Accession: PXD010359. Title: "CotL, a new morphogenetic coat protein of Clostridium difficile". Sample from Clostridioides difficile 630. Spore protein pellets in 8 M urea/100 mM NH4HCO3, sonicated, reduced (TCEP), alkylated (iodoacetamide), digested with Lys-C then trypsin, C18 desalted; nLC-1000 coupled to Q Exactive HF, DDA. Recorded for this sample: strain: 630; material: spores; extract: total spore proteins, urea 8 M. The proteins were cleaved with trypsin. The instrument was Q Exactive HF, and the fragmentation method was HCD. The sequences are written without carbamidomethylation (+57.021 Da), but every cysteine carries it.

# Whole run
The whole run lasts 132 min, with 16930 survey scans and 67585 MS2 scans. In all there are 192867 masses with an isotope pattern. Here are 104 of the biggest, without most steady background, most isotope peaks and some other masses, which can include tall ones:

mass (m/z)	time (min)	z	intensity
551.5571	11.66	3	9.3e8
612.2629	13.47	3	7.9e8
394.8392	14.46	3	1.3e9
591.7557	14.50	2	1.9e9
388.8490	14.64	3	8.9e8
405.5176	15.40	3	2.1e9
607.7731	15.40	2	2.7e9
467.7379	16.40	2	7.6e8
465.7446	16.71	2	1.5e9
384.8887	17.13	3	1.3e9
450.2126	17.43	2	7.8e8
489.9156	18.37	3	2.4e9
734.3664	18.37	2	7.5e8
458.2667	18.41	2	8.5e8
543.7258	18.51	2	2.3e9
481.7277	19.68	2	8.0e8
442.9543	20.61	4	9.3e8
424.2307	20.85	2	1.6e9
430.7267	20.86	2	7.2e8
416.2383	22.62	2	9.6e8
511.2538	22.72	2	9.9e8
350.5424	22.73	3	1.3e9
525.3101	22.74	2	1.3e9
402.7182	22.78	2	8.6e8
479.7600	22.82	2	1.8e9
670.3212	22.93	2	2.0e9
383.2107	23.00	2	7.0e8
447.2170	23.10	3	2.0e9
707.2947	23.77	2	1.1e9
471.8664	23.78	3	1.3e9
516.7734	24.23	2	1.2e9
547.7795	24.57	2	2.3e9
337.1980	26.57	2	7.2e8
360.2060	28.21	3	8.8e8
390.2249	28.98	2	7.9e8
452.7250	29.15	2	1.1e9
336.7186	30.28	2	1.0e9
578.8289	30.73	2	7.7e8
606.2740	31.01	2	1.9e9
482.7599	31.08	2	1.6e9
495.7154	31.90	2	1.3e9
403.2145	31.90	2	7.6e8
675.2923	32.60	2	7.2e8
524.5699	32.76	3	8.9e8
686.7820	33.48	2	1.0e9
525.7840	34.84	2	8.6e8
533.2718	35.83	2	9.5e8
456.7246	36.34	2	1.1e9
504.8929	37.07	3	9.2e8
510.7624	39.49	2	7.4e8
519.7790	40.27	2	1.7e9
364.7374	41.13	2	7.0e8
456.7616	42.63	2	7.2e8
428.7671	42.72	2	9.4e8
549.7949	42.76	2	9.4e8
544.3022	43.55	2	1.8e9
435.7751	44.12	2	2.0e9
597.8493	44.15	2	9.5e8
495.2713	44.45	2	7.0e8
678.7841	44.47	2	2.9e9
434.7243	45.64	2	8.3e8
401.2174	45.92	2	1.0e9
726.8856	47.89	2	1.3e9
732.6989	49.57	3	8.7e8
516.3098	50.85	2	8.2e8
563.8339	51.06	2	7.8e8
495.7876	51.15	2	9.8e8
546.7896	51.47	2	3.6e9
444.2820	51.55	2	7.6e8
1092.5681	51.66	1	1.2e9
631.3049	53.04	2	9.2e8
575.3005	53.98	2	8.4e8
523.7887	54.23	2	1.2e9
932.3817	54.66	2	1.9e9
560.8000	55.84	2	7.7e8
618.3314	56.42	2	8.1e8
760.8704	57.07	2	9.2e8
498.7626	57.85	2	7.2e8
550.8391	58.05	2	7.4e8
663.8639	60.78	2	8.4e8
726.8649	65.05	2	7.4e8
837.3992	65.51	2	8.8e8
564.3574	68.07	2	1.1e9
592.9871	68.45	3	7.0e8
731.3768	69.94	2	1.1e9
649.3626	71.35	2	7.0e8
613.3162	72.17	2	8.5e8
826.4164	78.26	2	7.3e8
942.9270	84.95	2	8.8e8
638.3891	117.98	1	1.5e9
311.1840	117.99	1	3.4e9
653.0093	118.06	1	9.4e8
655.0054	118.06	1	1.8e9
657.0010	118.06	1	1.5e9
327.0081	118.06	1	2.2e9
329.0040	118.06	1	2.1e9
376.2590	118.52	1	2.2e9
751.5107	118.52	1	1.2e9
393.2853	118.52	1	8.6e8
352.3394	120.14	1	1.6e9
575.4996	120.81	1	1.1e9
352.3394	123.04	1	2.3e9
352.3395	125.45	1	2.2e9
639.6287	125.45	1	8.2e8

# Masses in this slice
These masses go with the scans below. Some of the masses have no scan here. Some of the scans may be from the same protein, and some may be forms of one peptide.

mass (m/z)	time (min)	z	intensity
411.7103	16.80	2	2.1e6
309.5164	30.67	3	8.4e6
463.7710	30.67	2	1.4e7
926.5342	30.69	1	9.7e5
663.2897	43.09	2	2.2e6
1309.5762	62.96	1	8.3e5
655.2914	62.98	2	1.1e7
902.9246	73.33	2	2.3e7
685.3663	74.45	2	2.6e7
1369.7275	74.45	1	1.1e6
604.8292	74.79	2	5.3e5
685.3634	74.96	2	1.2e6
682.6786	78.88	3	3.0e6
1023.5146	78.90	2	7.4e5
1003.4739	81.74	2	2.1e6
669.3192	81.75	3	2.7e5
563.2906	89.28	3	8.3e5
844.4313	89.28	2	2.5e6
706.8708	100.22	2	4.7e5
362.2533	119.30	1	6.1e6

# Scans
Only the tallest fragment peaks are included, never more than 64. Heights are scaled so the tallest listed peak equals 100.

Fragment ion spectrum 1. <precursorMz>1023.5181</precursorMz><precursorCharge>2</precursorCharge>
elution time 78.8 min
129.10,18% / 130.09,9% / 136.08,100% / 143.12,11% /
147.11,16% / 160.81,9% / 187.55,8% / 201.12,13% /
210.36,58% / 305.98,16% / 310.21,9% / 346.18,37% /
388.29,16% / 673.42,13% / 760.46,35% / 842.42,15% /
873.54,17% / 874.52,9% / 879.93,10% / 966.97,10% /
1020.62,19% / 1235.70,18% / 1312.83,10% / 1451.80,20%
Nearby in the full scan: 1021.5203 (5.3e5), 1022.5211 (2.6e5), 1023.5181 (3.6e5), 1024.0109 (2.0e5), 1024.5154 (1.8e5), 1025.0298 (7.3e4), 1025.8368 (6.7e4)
Possible sequences: {"ISYACSENTFLSGLDKLK": "99%"}
Protein: Aminotransferase (aspC, Q18CJ7)
Fragment assignments: 136.08 (Imm-Y) | 346.18 (b3-H2O) | 760.46 (y7) | 1020.62 (y9) | 129.10 (y1-H2O) | 1235.70 (y11) | 873.54 (y8) | 388.29 (y3) | 147.11 (y1) | 673.42 (y6) | 201.12 (b2) | 966.97 (y17++) | 130.09 (y1-NH3)

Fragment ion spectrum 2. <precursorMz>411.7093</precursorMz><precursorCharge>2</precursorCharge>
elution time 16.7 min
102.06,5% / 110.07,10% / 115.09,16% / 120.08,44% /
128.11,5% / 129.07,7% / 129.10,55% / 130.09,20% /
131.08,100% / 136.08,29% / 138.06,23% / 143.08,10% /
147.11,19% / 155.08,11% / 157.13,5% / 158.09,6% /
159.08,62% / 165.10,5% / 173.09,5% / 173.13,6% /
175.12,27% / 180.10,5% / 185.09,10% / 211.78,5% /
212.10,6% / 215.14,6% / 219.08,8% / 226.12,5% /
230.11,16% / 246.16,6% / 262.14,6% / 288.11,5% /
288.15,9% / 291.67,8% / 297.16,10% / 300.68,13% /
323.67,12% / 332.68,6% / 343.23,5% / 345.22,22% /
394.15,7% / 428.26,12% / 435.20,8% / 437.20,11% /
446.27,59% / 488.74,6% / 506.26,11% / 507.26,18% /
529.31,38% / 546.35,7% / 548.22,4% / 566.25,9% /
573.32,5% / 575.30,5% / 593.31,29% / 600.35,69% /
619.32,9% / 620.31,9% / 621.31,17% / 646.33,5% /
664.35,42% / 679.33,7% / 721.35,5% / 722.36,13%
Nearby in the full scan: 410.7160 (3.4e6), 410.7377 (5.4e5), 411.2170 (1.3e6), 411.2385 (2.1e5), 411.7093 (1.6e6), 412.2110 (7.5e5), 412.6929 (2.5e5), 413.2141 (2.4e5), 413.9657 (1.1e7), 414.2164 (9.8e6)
Possible sequences: {"SAAM(+15.99)TGLR": "98%"}
Protein: Aminotransferase (aspC, Q18CJ7)
Fragment assignments: 131.08 (a2) | 600.35 (y6-CH4SO) | 159.08 (b2) | 446.27 (y4) | 664.35 (y6) | 529.31 (y5-CH4SO) | 593.31 (y5) | 175.12 (y1) | 345.22 (y3) | 230.11 (b3) | 115.09 (AA-CO internal) | 300.68 (y6-CH4SO++) | 428.26 (y4-H2O) | 323.67 (y6-H2O++) | 297.16 (y5++) | 143.08 (AA internal) | 288.15 (y5-H2O++) | 219.08 (AM(+15.99) internal) | 158.09 (y1-NH3) | 212.10 (b3-H2O) | 332.68 (y6++) | 646.33 (y6-H2O) | 575.30 (y5-H2O)

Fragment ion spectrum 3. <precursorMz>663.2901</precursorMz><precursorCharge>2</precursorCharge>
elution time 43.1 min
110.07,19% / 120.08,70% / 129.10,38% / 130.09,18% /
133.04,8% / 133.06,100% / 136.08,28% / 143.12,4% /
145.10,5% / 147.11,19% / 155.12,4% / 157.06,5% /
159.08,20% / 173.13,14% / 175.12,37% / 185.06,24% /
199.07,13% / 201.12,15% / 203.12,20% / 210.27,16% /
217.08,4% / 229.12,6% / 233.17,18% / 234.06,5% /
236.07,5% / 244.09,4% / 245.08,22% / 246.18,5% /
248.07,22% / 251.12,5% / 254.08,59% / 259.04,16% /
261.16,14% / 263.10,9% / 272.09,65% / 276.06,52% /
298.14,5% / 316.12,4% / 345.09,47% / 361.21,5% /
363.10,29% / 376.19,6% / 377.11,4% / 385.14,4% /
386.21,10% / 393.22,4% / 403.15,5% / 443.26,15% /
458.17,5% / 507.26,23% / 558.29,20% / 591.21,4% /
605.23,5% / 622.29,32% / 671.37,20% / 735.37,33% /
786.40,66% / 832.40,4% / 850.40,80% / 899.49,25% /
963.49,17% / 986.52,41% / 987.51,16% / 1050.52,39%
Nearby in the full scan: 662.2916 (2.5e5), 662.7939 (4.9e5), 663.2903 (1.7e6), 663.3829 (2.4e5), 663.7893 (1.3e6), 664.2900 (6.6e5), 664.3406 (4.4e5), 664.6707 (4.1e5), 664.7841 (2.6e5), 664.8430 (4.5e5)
Possible sequences: {"DCSIDIDNM(+15.99)VK": "99%"}
Protein: Aminotransferase (aspC, Q18CJ7)
Fragment assignments: 850.40 (y7) | 786.40 (y7-CH4SO) | 276.06 (b2) | 345.09 (b3-H2O) | 986.52 (y9-CH4SO) | 1050.52 (y9) | 129.10 (y1-H2O) | 735.37 (y6) | 622.29 (y5) | 363.10 (b3) | 899.49 (y8-CH4SO) | 507.26 (y4) | 248.07 (a2) | 558.29 (y5-CH4SO) | 671.37 (y6-CH4SO) | 147.11 (y1) | 130.09 (y1-NH3) | 963.49 (y8) | 443.26 (y4-CH4SO) | 133.04 (Imm-C(cam)) | 376.19 (y3-NH3) | 458.17 (b4-H2O) | 246.18 (y2) | 591.21 (b5) | 377.11 (DNM(+15.99) internal) | 393.22 (y3)

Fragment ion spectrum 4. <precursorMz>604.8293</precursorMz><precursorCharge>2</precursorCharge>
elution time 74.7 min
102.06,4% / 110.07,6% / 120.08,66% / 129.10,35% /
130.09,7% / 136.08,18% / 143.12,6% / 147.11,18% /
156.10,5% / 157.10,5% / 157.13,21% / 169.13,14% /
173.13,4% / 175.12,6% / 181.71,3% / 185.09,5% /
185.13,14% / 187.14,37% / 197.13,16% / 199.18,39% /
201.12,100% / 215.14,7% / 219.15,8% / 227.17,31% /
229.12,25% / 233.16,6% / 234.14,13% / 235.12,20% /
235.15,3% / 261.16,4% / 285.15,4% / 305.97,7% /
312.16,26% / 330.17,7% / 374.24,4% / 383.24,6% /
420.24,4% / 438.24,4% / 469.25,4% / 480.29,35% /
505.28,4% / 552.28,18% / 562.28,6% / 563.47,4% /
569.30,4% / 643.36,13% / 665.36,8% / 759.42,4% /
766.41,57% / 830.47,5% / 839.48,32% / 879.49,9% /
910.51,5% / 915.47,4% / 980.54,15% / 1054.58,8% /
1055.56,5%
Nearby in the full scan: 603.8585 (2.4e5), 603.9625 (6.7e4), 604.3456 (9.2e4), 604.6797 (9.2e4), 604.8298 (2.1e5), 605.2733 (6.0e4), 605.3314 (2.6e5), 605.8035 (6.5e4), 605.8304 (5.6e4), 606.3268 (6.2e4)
Possible sequences: {"DITITINGFSK": "99%"}
Protein: Aminotransferase (aspC, Q18CJ7)
Fragment assignments: 201.12 (a2) | 120.08 (Imm-F) | 766.41 (y7) | 187.14 (IT-CO internal) | 129.10 (y1-H2O) | 312.16 (b3-H2O) | 229.12 (b2) | 147.11 (y1) | 552.28 (y5) | 197.13 (IT-H2O internal) | 980.54 (y9) | 234.14 (y2) | 879.49 (y8) | 665.36 (y6) | 130.09 (y1-NH3) | 215.14 (IT internal) | 330.17 (b3) | 438.24 (y4) | 285.15 (ING internal)

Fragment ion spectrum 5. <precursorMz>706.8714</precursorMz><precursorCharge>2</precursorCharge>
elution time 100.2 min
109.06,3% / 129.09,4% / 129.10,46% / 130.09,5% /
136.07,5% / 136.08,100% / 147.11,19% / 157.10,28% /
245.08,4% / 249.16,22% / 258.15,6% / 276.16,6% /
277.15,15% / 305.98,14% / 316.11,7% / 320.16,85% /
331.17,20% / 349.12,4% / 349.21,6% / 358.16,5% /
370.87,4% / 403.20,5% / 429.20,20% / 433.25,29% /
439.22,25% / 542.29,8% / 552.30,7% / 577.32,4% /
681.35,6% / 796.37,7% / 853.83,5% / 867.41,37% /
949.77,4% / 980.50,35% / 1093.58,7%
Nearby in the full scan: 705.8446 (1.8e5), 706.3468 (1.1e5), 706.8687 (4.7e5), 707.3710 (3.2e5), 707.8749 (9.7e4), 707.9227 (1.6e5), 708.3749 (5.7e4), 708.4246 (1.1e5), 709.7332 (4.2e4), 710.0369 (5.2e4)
Possible sequences: {"(+43.01)-IYILADEIYEK": "90%"}
Protein: Aminotransferase (aspC, Q18CJ7)
Fragment assignments: 136.08 (Imm-Y) | 320.16 (b2) | 129.10 (a1) | 867.41 (y7) | 980.50 (y8) | 433.25 (b3) | 157.10 (b1) | 439.22 (y3) | 249.16 (YI-CO internal) | 429.20 (LADE internal) | 147.11 (y1) | 277.15 (YI internal) | 796.37 (y6) | 316.11 (ADE internal) | 1093.58 (y9) | 552.30 (y4) | 276.16 (y2) | 258.15 (y2-H2O) | 681.35 (y5) | 130.09 (y1-NH3) | 358.16 (DEI internal) | 245.08 (DE internal)

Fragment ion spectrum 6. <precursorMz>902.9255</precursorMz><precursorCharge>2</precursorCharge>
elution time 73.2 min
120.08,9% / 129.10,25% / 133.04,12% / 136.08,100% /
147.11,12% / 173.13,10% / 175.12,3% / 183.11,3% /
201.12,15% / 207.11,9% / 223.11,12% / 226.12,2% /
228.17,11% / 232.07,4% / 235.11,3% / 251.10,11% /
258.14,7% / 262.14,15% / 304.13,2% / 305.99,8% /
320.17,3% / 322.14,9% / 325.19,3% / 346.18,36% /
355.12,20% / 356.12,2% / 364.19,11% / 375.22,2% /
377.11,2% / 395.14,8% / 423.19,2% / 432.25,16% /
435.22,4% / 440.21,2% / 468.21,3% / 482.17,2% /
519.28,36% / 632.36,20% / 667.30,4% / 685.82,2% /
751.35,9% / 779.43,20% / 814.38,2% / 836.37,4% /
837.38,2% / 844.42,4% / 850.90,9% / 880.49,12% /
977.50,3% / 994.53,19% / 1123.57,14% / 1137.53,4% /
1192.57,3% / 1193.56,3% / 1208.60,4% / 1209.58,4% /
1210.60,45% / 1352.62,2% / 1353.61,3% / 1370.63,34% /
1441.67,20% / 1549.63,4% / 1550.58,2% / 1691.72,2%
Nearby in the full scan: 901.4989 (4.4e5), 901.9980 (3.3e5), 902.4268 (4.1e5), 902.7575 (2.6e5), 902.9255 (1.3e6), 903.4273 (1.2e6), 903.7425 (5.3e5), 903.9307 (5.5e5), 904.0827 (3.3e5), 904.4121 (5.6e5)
Compared with scan 1, this peptide measures about 241.19 Da lighter. Recurring here: scan 1's b2 and y1. Shifted by that mass: that scan's y7 to 519.28 (y5 here), y8 to 632.36 (y6 here), y9 to 779.43 (y7 here), y11 to 994.53 (y9 here).
Possible sequences: {"ISYACSENTFLSGLDK": "99%"}
Protein: Aminotransferase (aspC, Q18CJ7)
Fragment assignments: 136.08 (Imm-Y) | 1210.60 (y11) | 519.28 (y5) | 346.18 (b3-H2O) | 1370.63 (y12) | 129.10 (y1-H2O) | 632.36 (y6) | 779.43 (y7) | 1441.67 (y13) | 994.53 (y9) | 432.25 (y4) | 201.12 (b2) | 262.14 (y2) | 1123.57 (y10) | 880.49 (y8) | 223.11 (SY-CO internal) | 133.04 (Imm-C(cam)) | 147.11 (y1) | 364.19 (b3) | 251.10 (SY internal) | 173.13 (a2) | 120.08 (Imm-F) | 207.11 (YA-CO internal) | 322.14 (SYA internal) | 395.14 (YAC internal) | 258.14 (LSG internal) | 435.22 (b4) | 232.07 (AC internal) | 1193.56 (y11-NH3) | 1192.57 (y11-H2O) | 235.11 (YA internal) | 977.50 (y9-NH3) | 183.11 (b2-H2O) | 1353.61 (y12-NH3) | 482.17 (SYAC internal) | 375.22 (y3) | 304.13 (SYA-H2O internal) | 1352.62 (y12-H2O) | 837.38 (y15-H2O++) | 685.82 (y12++) | 377.11 (CSE internal)

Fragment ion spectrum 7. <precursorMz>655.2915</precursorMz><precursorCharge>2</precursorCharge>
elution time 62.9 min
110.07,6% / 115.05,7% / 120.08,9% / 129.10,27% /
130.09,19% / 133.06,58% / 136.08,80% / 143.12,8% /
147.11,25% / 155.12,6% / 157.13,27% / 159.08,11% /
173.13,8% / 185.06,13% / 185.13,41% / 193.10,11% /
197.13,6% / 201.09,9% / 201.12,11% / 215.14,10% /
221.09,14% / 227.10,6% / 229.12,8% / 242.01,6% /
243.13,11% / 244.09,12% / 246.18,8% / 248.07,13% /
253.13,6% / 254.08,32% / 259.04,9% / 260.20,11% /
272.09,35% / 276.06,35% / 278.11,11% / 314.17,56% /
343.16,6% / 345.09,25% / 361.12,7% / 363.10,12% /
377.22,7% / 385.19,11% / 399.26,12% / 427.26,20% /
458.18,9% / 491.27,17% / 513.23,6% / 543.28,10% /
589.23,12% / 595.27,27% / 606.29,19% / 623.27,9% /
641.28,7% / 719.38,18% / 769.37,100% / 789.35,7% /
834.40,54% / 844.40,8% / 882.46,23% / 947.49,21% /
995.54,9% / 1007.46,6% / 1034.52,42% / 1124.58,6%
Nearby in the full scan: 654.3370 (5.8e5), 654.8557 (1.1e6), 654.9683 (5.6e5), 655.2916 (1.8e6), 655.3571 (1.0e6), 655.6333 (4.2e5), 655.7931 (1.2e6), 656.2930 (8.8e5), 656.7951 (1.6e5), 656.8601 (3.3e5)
Compared with scan 3, this peptide measures about 16.00 Da lighter. The peaks in common include that scan's b2, b3, y1 and y2. Shifted by that mass: that scan's y3 to 377.22, y4 to 491.27, y5 to 606.29, y6 to 719.38, y7 to 834.40.
Possible sequences: {"DCSIDIDNMVK": "99%"}
Protein: Aminotransferase (aspC, Q18CJ7)
Fragment assignments: 834.40 (y7) | 1034.52 (y9) | 276.06 (b2) | 129.10 (y1-H2O) | 147.11 (y1) | 345.09 (b3-H2O) | 947.49 (y8) | 130.09 (y1-NH3) | 606.29 (y5) | 719.38 (y6) | 491.27 (y4) | 248.07 (a2) | 363.10 (b3) | 246.18 (y2) | 377.22 (y3) | 361.12 (DNM internal) | 343.16 (IDN internal)

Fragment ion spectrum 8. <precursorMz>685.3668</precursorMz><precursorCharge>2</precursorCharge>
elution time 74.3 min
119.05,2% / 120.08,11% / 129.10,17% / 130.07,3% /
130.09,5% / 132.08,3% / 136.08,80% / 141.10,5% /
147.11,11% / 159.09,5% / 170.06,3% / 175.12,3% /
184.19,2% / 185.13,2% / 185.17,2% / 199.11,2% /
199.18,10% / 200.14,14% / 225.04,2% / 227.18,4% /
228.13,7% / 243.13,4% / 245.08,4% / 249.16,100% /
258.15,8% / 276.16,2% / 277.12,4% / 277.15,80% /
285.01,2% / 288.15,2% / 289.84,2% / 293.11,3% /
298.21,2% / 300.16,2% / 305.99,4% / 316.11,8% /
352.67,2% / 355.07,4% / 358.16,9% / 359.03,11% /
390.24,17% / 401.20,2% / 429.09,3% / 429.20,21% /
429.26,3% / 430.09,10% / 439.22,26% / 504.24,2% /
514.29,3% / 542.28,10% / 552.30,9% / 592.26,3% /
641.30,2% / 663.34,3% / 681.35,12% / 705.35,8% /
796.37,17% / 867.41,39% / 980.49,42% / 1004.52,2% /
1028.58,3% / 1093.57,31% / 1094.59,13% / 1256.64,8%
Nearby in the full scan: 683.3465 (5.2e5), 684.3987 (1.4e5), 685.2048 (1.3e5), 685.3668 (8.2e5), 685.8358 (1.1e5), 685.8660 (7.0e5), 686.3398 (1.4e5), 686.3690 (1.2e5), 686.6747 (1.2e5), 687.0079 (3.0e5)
Against scan 5, the neutral mass is about 43.01 Da lighter. Shared peaks include that scan's y2, y3, y4, y5, y6, y7, y8 and y9. Moved by the same mass: that scan's b2 to 277.15, b3 to 390.24.
Possible sequences: {"IYILADEIYEK": "99%"}
Protein: Aminotransferase (aspC, Q18CJ7)
Fragment assignments: 249.16 (a2) | 136.08 (Imm-Y) | 277.15 (b2) | 980.49 (y8) | 867.41 (y7) | 1093.57 (y9) | 439.22 (y3) | 390.24 (b3) | 796.37 (y6) | 129.10 (y1-H2O) | 681.35 (y5) | 147.11 (y1) | 199.18 (IL-CO internal) | 358.16 (DEI internal) | 552.30 (y4) | 316.11 (ADE internal) | 1256.64 (y10) | 258.15 (y2-H2O) | 130.09 (y1-NH3) | 245.08 (DE internal) | 243.13 (EI internal) | 227.18 (IL internal) | 663.34 (y5-H2O) | 293.11 (YE internal) | 276.16 (y2) | 185.13 (LA internal) | 298.21 (ILA internal)

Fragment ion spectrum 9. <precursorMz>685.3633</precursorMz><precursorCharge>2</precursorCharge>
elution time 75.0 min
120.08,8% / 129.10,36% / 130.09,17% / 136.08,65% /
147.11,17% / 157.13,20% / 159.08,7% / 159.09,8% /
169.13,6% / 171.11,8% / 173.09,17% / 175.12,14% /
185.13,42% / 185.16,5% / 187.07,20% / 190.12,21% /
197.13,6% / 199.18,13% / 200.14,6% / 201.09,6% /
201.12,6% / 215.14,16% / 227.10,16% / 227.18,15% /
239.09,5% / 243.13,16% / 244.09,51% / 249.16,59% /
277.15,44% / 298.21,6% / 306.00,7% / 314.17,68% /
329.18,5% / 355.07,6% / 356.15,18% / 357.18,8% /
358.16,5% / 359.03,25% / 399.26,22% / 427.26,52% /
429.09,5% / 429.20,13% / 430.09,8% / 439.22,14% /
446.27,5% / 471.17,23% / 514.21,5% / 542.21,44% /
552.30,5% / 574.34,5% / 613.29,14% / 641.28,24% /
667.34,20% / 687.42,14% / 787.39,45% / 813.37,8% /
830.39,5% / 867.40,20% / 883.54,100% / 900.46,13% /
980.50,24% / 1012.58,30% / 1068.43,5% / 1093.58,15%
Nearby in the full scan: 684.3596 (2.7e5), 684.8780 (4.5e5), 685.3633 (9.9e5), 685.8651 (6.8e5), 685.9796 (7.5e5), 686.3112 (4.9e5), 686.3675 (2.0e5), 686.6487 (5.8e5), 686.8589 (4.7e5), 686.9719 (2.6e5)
Same precursor as scan 8. Recurring here: that scan's b2, y1, y3, y4, y7, y8 and y9.
Possible sequences: {"IYILADEIYEK": "99%"}
Protein: Aminotransferase (aspC, Q18CJ7)
Fragment assignments: 136.08 (Imm-Y) | 249.16 (a2) | 277.15 (b2) | 129.10 (y1-H2O) | 980.50 (y8) | 867.40 (y7) | 147.11 (y1) | 130.09 (y1-NH3) | 1093.58 (y9) | 439.22 (y3) | 429.20 (LADE internal) | 298.21 (ILA internal) | 358.16 (DEI internal) | 552.30 (y4)
Probably co-isolated: DAGLEPVIQITGR (2+), giving 175.12 (y1) | 187.07 (b2) | 244.09 (b3) | 357.18 (b4) | 446.27 (y4) | 687.42 (y6) | 883.54 (y8) | 1012.58 (y9)

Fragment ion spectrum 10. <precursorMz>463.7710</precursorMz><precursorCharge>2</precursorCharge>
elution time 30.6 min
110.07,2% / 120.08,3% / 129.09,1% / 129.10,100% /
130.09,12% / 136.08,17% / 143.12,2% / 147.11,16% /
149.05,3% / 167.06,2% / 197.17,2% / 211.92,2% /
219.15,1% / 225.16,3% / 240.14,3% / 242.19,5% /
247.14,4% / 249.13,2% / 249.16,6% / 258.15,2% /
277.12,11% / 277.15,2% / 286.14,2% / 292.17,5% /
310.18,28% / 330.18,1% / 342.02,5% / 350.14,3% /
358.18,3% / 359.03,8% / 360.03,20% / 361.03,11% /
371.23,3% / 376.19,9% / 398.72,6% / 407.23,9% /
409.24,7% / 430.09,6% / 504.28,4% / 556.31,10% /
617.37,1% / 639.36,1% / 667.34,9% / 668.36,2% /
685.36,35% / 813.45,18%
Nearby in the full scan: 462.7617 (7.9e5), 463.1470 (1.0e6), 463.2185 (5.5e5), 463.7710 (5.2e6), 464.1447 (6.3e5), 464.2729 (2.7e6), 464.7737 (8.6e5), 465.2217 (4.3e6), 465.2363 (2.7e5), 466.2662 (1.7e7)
Possible sequences: {"LKEFVYK": "99%"}
Protein: Aminotransferase (aspC, Q18CJ7)
Fragment assignments: 129.10 (y1-H2O) | 685.36 (y5) | 310.18 (y2) | 813.45 (y6) | 136.08 (Imm-Y) | 147.11 (y1) | 130.09 (y1-NH3) | 277.12 (EF internal) | 556.31 (y4) | 667.34 (y5-H2O) | 376.19 (EFV internal) | 407.23 (y6++) | 409.24 (y3) | 398.72 (y6-NH3++) | 292.17 (y2-H2O) | 242.19 (b2) | 504.28 (KEFV internal) | 247.14 (FV internal) | 371.23 (b3) | 358.18 (EFV-H2O internal) | 120.08 (Imm-F) | 240.14 (KE-H2O internal) | 225.16 (b2-NH3) | 258.15 (KE internal) | 219.15 (FV-CO internal) | 617.37 (b5)

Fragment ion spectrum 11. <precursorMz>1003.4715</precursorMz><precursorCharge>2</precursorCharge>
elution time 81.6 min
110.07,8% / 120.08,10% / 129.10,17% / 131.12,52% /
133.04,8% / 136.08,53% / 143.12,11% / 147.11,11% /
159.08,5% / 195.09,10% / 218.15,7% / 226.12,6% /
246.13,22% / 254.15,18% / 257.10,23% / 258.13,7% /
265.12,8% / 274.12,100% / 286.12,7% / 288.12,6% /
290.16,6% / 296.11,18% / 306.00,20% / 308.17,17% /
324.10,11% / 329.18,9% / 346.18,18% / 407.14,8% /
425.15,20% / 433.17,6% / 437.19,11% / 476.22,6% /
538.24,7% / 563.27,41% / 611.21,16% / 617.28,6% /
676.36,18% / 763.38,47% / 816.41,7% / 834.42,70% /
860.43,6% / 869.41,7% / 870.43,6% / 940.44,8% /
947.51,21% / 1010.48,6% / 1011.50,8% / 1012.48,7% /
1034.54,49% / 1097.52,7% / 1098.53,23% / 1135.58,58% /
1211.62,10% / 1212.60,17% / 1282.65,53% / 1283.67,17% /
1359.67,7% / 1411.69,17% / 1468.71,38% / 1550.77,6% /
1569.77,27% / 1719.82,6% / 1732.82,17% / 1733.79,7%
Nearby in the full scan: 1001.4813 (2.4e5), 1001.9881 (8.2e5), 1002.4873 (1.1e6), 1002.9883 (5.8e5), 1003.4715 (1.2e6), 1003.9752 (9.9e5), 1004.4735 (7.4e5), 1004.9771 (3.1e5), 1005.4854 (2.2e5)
Possible sequences: {"ICYTGEFTSIASLSEEAK": "99%"}
Protein: Aminotransferase (aspC, Q18CJ7)
Fragment assignments: 274.12 (b2) | 834.42 (y8) | 1135.58 (y11) | 1282.65 (y12) | 136.08 (Imm-Y) | 1034.54 (y10) | 763.38 (y7) | 563.27 (y5) | 1468.71 (y14) | 1569.77 (y15) | 246.13 (a2) | 947.51 (y9) | 425.15 (CYT internal) | 676.36 (y6) | 296.11 (CY-CO internal) | 1411.69 (y13) | 1732.82 (y16) | 129.10 (y1-H2O) | 324.10 (CY internal) | 147.11 (y1) | 437.19 (b3) | 120.08 (Imm-F) | 329.18 (y3-H2O) | 407.14 (CYT-H2O internal) | 265.12 (YT internal) | 133.04 (Imm-C(cam)) | 218.15 (y2) | 816.41 (y8-H2O) | 538.24 (b4) | 288.12 (TGE internal) | 159.08 (TG internal)

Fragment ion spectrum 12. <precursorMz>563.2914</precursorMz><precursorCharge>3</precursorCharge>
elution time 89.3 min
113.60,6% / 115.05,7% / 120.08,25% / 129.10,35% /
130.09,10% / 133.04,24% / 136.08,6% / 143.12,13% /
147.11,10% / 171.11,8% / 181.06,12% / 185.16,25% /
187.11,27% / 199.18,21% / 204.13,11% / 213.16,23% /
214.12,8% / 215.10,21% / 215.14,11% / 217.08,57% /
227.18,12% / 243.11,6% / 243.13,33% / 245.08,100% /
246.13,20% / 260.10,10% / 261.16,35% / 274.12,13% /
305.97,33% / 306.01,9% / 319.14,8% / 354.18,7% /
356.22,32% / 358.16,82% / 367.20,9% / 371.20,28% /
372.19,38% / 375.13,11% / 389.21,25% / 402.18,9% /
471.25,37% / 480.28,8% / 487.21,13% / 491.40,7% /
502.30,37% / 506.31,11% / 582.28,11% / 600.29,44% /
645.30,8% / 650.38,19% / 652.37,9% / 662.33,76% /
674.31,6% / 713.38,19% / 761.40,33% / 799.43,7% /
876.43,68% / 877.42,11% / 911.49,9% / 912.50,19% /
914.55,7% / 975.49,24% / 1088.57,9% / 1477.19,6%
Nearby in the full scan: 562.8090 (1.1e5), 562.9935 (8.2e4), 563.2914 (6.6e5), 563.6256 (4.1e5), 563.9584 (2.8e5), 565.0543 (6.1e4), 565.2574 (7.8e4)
Possible sequences: {"DELIEIVDVCIQNK": "99%"}
Protein: Aminotransferase (aspC, Q18CJ7)
Fragment assignments: 245.08 (b2) | 358.16 (b3) | 662.33 (y5) | 876.43 (y7) | 217.08 (a2) | 600.29 (b5) | 372.19 (y3-NH3) | 502.30 (y4) | 471.25 (b4) | 261.16 (y2) | 129.10 (y1-H2O) | 761.40 (y6) | 243.13 (EL internal) | 356.22 (ELI internal) | 371.20 (y3-H2O) | 187.11 (VD-CO internal) | 389.21 (y3) | 185.16 (IV-CO internal) | 133.04 (Imm-C(cam)) | 975.49 (y8) | 213.16 (IV internal) | 215.10 (VD internal) | 199.18 (LI-CO internal) | 246.13 (CI-CO internal) | 274.12 (CI internal) | 227.18 (LI internal) | 215.14 (EL-CO internal) | 582.28 (b5-H2O) | 375.13 (DVC internal) | 130.09 (y1-NH3) | 147.11 (y1) | 260.10 (VC internal) | 402.18 (CIQ internal) | 1088.57 (y9) | 645.30 (y5-NH3) | 243.11 (QN internal)

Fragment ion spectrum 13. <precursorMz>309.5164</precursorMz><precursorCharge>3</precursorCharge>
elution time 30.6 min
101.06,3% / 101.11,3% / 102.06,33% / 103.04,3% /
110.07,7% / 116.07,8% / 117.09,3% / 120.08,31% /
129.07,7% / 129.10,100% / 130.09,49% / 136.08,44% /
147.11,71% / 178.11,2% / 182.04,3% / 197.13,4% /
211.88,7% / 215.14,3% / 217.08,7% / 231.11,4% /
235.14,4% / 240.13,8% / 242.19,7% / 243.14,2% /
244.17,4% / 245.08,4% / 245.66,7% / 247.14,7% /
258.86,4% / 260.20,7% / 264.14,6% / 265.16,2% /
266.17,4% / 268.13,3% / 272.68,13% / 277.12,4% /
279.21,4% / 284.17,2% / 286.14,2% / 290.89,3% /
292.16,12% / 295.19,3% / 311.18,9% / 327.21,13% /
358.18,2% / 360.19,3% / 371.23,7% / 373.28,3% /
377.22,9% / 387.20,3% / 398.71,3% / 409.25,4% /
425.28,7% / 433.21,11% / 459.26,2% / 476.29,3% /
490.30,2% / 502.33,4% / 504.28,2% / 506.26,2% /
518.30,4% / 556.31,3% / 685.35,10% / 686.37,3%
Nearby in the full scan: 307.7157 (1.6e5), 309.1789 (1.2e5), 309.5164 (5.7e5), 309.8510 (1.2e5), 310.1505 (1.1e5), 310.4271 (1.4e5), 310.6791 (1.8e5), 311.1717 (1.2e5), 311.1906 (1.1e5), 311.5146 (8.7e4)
The same neutral mass as scan 10, at another charge and at about the same time. Shared peaks include that scan's b2, b3, y1, y3, y4 and y5.
Possible sequences: {"LKEFVYK": "85%"}
Protein: Aminotransferase (aspC, Q18CJ7)
Fragment assignments: 129.10 (y1-H2O) | 147.11 (y1) | 130.09 (y1-NH3) | 136.08 (Imm-Y) | 102.06 (Imm-E) | 120.08 (Imm-F) | 292.16 (y2-H2O) | 685.35 (y5) | 242.19 (b2) | 371.23 (b3) | 409.25 (y3) | 518.30 (b4) | 398.71 (y6-NH3++) | 556.31 (y4) | 101.11 (Imm-K) | 504.28 (KEFV internal)

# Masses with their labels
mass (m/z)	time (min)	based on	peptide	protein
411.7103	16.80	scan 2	SAAM(+15.99)TGLR	aspC
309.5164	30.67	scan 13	LKEFVYK	aspC
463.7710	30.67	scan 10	LKEFVYK	aspC
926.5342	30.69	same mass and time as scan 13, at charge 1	LKEFVYK	aspC
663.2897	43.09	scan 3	DCSIDIDNM(+15.99)VK	aspC
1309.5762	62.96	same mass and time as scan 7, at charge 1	DCSIDIDNMVK	aspC
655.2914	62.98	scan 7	DCSIDIDNMVK	aspC
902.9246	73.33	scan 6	ISYACSENTFLSGLDK	aspC
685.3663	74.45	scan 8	IYILADEIYEK	aspC
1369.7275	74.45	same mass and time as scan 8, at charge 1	IYILADEIYEK	aspC
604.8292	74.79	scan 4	DITITINGFSK	aspC
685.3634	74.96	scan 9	IYILADEIYEK	aspC
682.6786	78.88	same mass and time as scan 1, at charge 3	ISYACSENTFLSGLDKLK	aspC
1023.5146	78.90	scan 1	ISYACSENTFLSGLDKLK	aspC
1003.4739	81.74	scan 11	ICYTGEFTSIASLSEEAK	aspC
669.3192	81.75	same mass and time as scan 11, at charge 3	ICYTGEFTSIASLSEEAK	aspC
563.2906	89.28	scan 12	DELIEIVDVCIQNK	aspC
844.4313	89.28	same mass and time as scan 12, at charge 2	DELIEIVDVCIQNK	aspC
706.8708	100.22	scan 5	(+43.01)-IYILADEIYEK	aspC
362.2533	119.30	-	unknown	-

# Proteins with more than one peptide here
- Scans 1, 2, 3, 4, 5, 6, 7, 8, 9, 10, 11, 12 and 13: 9 peptides of Aminotransferase (aspC, Q18CJ7). These scans cover residues 182-243, 282-292 and 369-391 of its 394 residues.